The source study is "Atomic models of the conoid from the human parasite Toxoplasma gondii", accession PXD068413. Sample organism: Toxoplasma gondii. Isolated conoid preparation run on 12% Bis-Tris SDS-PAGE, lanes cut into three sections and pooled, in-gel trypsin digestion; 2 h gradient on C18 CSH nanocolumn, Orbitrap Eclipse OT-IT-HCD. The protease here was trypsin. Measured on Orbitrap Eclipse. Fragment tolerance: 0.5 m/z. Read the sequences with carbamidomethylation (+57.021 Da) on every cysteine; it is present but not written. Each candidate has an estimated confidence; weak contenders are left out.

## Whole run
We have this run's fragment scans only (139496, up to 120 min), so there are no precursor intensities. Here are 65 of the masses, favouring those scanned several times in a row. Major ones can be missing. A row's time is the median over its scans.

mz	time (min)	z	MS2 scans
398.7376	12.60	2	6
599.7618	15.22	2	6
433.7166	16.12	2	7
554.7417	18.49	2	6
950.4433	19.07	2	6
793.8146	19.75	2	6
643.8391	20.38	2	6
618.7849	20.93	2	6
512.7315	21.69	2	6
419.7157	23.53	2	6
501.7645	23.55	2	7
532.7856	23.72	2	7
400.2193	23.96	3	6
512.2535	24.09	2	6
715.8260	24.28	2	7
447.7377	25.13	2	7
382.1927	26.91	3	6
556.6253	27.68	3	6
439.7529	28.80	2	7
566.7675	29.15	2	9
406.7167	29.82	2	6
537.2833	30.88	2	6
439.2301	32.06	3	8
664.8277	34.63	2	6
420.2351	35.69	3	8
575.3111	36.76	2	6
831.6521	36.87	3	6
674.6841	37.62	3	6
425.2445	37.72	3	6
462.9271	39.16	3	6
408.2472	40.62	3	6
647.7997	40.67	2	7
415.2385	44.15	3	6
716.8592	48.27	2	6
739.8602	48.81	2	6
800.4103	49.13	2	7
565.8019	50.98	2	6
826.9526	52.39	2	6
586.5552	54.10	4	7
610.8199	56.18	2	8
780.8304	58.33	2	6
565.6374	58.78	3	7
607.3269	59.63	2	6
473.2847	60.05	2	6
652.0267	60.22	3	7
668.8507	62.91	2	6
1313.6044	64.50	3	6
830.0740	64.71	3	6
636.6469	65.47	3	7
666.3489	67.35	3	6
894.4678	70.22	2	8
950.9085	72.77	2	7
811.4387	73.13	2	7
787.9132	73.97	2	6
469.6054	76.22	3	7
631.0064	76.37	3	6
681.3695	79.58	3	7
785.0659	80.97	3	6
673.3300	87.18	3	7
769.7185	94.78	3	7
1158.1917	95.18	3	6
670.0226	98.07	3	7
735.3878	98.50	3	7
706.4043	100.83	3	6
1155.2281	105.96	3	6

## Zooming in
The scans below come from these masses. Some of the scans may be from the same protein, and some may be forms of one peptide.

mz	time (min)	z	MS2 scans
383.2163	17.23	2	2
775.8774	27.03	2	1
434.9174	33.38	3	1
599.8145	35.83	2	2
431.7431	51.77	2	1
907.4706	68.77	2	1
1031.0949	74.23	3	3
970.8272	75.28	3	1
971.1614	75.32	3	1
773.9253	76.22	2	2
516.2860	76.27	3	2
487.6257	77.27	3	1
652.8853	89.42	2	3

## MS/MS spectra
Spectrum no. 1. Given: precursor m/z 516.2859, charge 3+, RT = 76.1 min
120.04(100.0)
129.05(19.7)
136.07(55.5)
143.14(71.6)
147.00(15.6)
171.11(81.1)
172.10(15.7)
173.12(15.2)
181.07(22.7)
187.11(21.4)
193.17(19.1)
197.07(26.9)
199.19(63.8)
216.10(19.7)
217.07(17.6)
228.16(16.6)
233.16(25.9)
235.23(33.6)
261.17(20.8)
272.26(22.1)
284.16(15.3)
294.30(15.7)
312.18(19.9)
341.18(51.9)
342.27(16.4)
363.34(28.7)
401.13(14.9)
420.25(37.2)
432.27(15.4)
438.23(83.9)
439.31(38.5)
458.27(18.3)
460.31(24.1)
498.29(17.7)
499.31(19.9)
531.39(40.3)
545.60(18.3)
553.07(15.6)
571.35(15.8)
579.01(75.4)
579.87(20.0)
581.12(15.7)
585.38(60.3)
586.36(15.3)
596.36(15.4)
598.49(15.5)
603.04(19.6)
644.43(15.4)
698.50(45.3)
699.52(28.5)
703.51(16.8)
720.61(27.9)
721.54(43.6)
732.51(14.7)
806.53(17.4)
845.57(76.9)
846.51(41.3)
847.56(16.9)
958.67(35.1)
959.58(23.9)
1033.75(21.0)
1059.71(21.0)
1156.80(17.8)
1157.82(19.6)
Call: VAGYPTIFLFPHGK
Conf.: almost certain, 99%
Fragment assignments: {"y1 +K": 147.00, "y3 +HG": 341.18, "y4 +P": 438.23, "y5 +F": 585.38, "y6 +L": 698.50, "y7 +F": 845.57, "y8 +I": 958.67, "y9 +T": 1059.71, "y10 +P": 1156.80, "y10^2": 579.01, "b2 +VA": 171.11, "b3 +G": 228.16, "y4-18": 420.25, "b6-18": 571.35, "a2": 143.14, "Imm-F": 120.04, "Imm-Y": 136.07, "y5 iso1": 586.36, "y7 iso1": 846.51, "y8 iso1": 959.58}

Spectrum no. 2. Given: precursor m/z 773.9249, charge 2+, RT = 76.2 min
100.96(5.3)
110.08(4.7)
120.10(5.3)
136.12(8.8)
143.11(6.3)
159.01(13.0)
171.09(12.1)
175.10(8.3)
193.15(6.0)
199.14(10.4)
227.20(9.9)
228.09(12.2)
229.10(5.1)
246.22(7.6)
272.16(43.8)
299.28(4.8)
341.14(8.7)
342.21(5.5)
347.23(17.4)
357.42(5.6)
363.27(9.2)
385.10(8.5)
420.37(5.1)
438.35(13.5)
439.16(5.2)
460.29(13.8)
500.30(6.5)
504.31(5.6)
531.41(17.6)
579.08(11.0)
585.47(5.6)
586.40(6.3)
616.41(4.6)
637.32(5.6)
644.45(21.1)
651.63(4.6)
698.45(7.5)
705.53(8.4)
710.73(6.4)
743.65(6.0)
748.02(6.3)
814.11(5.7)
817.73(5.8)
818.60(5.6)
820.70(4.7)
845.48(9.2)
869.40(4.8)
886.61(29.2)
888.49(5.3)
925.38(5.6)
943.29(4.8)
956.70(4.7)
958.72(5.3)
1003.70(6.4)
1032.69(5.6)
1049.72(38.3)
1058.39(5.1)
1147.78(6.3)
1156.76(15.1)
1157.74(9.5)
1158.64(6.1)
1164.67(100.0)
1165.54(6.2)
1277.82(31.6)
Same neutral mass as scan 1, at another charge and at about the same time. The peaks in common include scan 1's b2, b3, y3, y4, y6, y7, y10 and y10^2.
Call: VAGYPTIFLFPHGK
Conf.: highly likely, 90%
Fragment assignments: {"y3 +HGK": 341.14, "y4 +P": 438.35, "y6 +LF": 698.45, "y7 +F": 845.48, "y10 +PTI": 1156.76, "y10^2": 579.08, "b2 +VA": 171.09, "b3 +G": 228.09, "a2": 143.11, "a4": 363.27, "a5": 460.29, "Imm-H": 110.08, "Imm-F": 120.10, "Imm-Y": 136.12, "y4 iso1": 439.16, "y10 iso1": 1157.74}

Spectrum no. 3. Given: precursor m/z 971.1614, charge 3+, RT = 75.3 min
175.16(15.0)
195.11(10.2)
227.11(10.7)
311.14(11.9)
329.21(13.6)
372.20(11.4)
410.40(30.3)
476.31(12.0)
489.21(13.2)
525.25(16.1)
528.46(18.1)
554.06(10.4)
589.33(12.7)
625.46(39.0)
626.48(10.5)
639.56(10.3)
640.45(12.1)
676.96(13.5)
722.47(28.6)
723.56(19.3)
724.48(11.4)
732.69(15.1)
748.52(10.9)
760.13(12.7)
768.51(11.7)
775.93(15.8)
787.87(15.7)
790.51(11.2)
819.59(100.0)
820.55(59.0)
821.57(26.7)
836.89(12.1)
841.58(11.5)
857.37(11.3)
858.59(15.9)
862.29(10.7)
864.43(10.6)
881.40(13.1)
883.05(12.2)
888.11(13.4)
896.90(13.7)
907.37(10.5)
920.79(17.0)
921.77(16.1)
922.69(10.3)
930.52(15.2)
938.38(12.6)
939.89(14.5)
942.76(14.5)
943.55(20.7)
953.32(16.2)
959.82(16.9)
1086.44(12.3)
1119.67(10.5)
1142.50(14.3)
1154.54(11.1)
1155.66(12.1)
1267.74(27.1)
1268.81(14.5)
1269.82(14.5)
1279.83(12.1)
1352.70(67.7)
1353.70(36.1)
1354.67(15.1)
Call: EYVDQLGHPDIPELNAAQTPPPPGVGAK with an M+1 precursor
Conf.: highly likely, 90%
Fragment assignments: {"y6": 528.46, "y7 +P": 625.46, "y8 +P": 722.47, "y9 +P": 819.59, "y9^2": 410.40, "y12 +AQT": 1119.67, "b6": 748.52, "b10": 1154.54, "b11 +I": 1267.74, "y7 iso1": 626.48, "y9 iso1": 820.55, "b11 iso1": 1268.81}

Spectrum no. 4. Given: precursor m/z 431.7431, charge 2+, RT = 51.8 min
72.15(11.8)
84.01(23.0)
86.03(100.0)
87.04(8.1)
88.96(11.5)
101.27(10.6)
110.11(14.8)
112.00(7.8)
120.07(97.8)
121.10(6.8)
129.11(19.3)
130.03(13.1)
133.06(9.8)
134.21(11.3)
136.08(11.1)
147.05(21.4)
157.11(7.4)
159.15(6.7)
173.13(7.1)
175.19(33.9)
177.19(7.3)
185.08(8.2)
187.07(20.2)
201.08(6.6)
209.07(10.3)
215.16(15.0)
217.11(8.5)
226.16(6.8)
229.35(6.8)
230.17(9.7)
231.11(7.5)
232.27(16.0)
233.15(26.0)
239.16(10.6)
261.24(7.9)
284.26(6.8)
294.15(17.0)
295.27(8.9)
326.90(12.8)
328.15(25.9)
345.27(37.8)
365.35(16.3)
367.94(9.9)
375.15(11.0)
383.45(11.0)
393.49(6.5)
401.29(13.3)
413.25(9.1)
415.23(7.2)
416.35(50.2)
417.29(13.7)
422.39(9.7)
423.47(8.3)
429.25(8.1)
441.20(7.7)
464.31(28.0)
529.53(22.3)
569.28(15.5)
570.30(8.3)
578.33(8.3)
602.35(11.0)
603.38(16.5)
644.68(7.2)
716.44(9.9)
Call: EGFLAIGR
Conf.: highly likely, 95%
Fragment assignments: {"y1 +R": 175.19, "y2 +G": 232.27, "y3 +I": 345.27, "y4 +A": 416.35, "y5 +L": 529.53, "b2 +EG": 187.07, "y1-18": 157.11, "y2-17": 215.16, "y7-17": 716.44, "b4-18": 429.25, "a2": 159.15, "Imm-L/I": 86.03, "Imm-F": 120.07, "y4 iso1": 417.29}

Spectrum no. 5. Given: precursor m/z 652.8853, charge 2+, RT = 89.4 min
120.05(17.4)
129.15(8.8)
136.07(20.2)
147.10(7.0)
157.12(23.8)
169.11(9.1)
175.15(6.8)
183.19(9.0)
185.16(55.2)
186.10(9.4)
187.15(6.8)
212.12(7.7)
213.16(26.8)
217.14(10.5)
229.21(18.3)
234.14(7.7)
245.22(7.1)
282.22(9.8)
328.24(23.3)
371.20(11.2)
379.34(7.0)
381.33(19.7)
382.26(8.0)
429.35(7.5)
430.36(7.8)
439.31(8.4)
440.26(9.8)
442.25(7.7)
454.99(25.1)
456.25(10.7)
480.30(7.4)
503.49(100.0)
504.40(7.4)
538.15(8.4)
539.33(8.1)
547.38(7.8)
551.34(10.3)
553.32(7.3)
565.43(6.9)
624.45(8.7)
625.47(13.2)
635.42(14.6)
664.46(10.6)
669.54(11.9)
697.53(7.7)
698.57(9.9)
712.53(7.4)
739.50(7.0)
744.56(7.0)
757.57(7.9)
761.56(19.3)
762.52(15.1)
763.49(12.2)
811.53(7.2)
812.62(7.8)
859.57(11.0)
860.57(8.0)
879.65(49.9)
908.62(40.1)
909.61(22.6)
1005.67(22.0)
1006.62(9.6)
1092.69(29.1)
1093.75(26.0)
Call: LVSPPFIAVFSK
Conf.: almost certain, 99%
Fragment assignments: {"y1 +K": 147.10, "y2 +S": 234.14, "y3 +F": 381.33, "y4 +V": 480.30, "y5 +A": 551.34, "y6 +I": 664.46, "y7 +F": 811.53, "y8 +P": 908.62, "y8^2": 454.99, "y9 +P": 1005.67, "y9^2": 503.49, "y10 +S": 1092.69, "b2 +LV": 213.16, "y1-18": 129.15, "y2-17": 217.14, "b3-18": 282.22, "b4-18": 379.34, "a2": 185.16, "Imm-F": 120.05, "y8 iso1": 909.61, "y9 iso1": 1006.62}

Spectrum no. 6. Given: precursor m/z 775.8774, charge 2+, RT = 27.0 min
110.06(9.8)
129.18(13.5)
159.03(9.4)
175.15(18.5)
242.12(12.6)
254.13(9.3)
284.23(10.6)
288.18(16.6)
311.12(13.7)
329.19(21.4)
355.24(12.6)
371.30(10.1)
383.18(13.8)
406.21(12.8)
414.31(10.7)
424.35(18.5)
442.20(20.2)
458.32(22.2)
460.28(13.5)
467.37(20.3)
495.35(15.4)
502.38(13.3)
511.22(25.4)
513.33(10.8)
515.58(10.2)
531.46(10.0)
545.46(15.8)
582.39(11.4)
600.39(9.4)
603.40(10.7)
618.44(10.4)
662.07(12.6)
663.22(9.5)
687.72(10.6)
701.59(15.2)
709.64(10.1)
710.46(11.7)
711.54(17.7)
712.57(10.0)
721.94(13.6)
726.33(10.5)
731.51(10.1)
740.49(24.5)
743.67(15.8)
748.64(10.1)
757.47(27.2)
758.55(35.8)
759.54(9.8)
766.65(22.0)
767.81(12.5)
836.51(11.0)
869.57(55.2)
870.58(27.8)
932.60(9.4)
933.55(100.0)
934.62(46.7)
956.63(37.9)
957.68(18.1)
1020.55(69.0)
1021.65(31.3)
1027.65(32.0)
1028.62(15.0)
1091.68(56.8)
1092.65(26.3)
Call: ASTSLASPGM(ox)SSPVSR
Conf.: almost certain, 99%
Fragment assignments: {"y1 +R": 175.15, "y4 +PVS": 458.32, "y5 +S": 545.46, "y8 +GM(ox)S": 836.51, "y9 +P": 933.55, "y9^2": 467.37, "y10 +S": 1020.55, "y11 +A": 1091.68, "y15^2": 740.49, "b2 +AS": 159.03, "b5 +TSL": 460.28, "b6 +A": 531.46, "b7 +S": 618.44, "b3-18": 242.12, "b4-18": 329.19, "b5-18": 442.20, "b6-18": 513.33, "b7-18": 600.39, "y9 iso1": 934.62, "y10 iso1": 1021.65, "y11 iso1": 1092.65}

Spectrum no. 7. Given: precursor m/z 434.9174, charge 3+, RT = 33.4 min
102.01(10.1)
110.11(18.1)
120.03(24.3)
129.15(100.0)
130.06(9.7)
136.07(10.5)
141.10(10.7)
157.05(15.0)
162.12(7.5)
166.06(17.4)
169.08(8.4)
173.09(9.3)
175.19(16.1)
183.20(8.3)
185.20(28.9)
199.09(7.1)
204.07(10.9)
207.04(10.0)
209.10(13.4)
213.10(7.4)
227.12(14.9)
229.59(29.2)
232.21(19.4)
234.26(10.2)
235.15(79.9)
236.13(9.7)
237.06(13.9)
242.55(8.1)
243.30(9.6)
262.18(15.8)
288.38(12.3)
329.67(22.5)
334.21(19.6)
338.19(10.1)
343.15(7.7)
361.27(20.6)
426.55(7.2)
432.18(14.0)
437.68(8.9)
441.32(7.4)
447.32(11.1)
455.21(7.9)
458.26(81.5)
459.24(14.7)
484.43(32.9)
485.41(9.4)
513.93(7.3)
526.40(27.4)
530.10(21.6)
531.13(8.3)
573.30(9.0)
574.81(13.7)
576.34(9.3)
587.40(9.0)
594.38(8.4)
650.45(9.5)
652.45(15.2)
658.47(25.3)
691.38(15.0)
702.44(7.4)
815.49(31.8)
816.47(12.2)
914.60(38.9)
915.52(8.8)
Call: unassigned

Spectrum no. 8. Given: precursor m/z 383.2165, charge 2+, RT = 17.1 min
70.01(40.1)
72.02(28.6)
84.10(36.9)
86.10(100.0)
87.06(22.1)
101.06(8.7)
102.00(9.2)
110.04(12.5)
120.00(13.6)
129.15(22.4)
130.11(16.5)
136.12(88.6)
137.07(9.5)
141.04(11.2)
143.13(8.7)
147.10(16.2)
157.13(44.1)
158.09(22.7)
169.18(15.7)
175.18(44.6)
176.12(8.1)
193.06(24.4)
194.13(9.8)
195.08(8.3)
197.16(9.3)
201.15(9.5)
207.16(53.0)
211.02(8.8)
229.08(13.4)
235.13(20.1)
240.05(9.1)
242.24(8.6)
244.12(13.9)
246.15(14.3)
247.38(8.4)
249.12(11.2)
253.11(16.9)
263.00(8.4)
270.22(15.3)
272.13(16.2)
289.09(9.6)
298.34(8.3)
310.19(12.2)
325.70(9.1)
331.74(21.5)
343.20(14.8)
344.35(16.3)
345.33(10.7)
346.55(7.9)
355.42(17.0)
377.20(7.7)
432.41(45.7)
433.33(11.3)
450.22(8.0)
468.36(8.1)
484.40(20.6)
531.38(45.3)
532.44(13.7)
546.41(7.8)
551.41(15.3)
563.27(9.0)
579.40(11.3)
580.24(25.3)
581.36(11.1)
Call: AYVSVAR
Conf.: almost certain, 99%
Fragment assignments: {"y1 +R": 175.18, "y2 +A": 246.15, "y4 +SV": 432.41, "y5 +V": 531.38, "b2 +AY": 235.13, "y1-18": 157.13, "a2": 207.16, "Imm-V": 72.02, "Imm-Y": 136.12, "y4 iso1": 433.33, "y5 iso1": 532.44}

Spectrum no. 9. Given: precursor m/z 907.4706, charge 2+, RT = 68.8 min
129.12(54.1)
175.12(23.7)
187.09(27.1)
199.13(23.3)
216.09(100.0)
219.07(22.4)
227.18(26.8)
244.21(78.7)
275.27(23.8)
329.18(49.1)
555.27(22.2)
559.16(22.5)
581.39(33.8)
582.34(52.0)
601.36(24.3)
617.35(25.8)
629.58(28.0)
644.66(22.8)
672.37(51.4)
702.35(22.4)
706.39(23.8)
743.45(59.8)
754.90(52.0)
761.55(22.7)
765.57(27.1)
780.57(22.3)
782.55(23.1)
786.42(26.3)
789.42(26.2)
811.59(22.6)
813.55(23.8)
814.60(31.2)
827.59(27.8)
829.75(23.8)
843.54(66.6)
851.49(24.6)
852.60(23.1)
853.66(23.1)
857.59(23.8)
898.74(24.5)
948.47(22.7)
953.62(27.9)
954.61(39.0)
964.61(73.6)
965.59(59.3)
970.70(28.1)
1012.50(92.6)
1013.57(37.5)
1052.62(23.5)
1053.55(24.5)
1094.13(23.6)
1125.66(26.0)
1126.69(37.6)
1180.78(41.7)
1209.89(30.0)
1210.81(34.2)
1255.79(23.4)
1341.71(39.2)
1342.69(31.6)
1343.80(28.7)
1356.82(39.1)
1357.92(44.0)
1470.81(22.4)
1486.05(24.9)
Call: unknown

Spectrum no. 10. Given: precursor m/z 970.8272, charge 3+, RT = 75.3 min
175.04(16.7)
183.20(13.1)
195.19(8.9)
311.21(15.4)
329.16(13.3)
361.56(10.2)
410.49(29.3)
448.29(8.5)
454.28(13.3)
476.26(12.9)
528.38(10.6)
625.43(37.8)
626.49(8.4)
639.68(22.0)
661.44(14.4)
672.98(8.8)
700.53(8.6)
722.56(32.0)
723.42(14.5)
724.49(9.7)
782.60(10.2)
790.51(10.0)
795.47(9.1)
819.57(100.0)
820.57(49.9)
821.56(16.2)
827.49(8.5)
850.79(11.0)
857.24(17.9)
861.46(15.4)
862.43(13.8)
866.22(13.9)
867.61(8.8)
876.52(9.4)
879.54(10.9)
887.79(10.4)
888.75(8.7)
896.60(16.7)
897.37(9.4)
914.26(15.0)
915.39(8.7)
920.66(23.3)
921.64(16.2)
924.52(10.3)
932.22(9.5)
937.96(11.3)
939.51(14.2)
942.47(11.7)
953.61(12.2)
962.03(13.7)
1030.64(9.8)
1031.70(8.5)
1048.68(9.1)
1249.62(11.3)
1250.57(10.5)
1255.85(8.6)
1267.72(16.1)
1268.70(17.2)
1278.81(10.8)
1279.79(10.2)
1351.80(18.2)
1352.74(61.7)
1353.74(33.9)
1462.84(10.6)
Call: EYVDQLGHPDIPELNAAQTPPPPGVGAK
Conf.: highly likely, 90%
Fragment assignments: {"y6": 528.38, "y7 +P": 625.43, "y8 +P": 722.56, "y9 +P": 819.57, "y9^2": 410.49, "y10 +T": 920.66, "y11 +Q": 1048.68, "b8": 942.47, "b11 +PDI": 1267.72, "b16^2": 896.60, "b17^2 +A": 932.22, "y11-18": 1030.64, "y15-18^2": 700.53, "b8-18": 924.52, "b11-18": 1249.62, "y7 iso1": 626.49, "y8 iso1": 723.42, "y9 iso1": 820.57, "y10 iso1": 921.64, "b11-18 iso1": 1250.57}

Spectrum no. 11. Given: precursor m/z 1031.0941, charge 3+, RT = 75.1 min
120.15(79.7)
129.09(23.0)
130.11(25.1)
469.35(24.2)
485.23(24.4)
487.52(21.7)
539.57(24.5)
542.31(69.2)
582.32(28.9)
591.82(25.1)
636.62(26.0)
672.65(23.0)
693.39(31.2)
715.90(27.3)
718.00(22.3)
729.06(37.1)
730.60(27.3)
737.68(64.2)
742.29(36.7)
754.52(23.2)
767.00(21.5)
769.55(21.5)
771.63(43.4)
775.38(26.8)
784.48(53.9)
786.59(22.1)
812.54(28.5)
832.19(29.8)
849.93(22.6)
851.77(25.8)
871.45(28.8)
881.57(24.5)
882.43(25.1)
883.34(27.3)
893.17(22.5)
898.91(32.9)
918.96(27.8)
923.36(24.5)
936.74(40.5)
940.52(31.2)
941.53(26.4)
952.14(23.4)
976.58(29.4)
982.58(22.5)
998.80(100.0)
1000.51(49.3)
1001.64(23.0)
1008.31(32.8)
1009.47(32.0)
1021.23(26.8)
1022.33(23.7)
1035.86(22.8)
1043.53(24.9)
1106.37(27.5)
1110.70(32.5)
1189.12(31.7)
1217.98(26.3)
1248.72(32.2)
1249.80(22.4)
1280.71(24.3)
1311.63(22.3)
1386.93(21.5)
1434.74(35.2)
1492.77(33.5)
Call: none found

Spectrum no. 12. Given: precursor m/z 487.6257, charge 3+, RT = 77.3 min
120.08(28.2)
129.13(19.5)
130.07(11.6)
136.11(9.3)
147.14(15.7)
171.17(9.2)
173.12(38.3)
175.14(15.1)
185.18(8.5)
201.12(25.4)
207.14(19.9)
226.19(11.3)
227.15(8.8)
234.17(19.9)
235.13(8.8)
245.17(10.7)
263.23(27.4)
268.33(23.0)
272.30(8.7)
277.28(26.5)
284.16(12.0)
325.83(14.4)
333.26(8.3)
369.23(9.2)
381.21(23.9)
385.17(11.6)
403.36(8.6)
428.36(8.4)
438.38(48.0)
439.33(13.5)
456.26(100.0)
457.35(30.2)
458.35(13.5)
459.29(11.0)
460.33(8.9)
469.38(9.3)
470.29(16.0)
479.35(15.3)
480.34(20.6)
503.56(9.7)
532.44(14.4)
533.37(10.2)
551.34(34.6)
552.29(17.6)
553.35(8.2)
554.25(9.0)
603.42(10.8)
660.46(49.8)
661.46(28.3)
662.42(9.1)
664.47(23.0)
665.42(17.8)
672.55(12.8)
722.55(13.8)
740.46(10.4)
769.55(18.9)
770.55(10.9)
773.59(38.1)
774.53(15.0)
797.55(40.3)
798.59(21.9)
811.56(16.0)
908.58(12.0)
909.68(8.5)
Relative to scan 5, this peptide measures about 156.10 Da heavier. The peaks in common include that scan's y2, y3, y4, y5, y6, y7, y8 and y9^2. Moved by the same mass: that scan's b2 to 369.23 (b3 here).
Call: RLVSPPFIAVFSK
Conf.: almost certain, 99%
Fragment assignments: {"y1 +K": 147.14, "y2 +S": 234.17, "y3 +F": 381.21, "y4 +V": 480.34, "y5 +A": 551.34, "y6 +I": 664.47, "y7 +F": 811.56, "y8 +P": 908.58, "y9^2 +P": 503.56, "b3 +RLV": 369.23, "b3^2": 185.18, "b5^2 +SP": 277.28, "b6^2 +P": 325.83, "b7 +F": 797.55, "b4-18": 438.38, "a4": 428.36, "a1 or y1-18": 129.13, "b4 or b8^2": 456.26, "Imm-F": 120.08, "b7 iso1": 798.59, "y8 iso1": 909.68}

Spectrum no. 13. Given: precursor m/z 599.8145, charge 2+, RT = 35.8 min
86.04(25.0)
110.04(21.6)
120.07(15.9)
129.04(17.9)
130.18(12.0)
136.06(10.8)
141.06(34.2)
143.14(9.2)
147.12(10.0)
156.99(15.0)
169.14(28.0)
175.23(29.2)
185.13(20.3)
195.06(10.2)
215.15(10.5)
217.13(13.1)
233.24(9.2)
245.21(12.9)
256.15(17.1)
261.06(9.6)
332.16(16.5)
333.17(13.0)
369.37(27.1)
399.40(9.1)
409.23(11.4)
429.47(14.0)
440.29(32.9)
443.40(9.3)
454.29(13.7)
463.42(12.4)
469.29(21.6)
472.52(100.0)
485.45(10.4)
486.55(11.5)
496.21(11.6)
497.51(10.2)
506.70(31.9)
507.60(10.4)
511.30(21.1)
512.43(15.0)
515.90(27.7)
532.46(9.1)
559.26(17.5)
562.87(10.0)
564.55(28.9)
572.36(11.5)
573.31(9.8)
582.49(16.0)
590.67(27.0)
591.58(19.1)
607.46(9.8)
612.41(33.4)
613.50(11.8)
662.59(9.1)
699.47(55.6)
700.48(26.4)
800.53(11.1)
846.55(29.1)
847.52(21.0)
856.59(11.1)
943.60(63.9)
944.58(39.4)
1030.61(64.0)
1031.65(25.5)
Call: APSPFSTAAPPR
Conf.: almost certain, 99%
Fragment assignments: {"y1 +R": 175.23, "y3 +PP": 369.37, "y4 +A": 440.29, "y5 +A": 511.30, "y6 +T": 612.41, "y7 +S": 699.47, "y8 +F": 846.55, "y9 +P": 943.60, "y9^2": 472.52, "y10 +S": 1030.61, "y10^2": 515.90, "y11^2 +P": 564.55, "b2 +AP": 169.14, "b3 +S": 256.15, "a2": 141.06, "Imm-F": 120.07, "y6 iso1": 613.50, "y7 iso1": 700.48, "y9 iso1": 944.58, "y10 iso1": 1031.65}

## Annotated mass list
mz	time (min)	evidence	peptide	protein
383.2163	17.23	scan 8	AYVSVAR	protein disulfide-isomerase (A0A125YVC1)
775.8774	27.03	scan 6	ASTSLASPGM(ox)SSPVSR	Transmembrane protein (S8ETZ1)
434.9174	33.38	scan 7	unlabelled	-
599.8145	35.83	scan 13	APSPFSTAAPPR	Replication factor C subunit 2, putative (A0A125YUA5)
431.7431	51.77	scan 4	EGFLAIGR	Transmembrane protein (S8ETZ1)
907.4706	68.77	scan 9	unlabelled	-
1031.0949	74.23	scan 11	unlabelled	-
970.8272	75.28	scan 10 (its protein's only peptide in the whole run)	EYVDQLGHPDIPELNAAQTPPPPGVGAK	RNA recognition motif-containing protein (A0A125YPU0) (rests on one peptide)
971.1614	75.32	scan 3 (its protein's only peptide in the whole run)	EYVDQLGHPDIPELNAAQTPPPPGVGAK with an M+1 precursor	RNA recognition motif-containing protein (A0A125YPU0) (rests on one peptide)
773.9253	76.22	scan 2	VAGYPTIFLFPHGK	protein disulfide-isomerase (A0A125YVC1)
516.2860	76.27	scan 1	VAGYPTIFLFPHGK	protein disulfide-isomerase (A0A125YVC1)
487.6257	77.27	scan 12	RLVSPPFIAVFSK	protein disulfide-isomerase (A0A125YVC1)
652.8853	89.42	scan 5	LVSPPFIAVFSK	protein disulfide-isomerase (A0A125YVC1)

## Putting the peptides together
- Scans 1, 2, 5, 8 and 12: 4 peptides of protein disulfide-isomerase (TGME49_224060, A0A125YVC1). These scans cover residues 233-239, 279-291 and 554-567 of its 622 residues.
- Scans 4 and 6: 2 peptides of Transmembrane protein (TGME49_314460, S8ETZ1). These scans cover residues 59-74 and 243-250 of its 351 residues.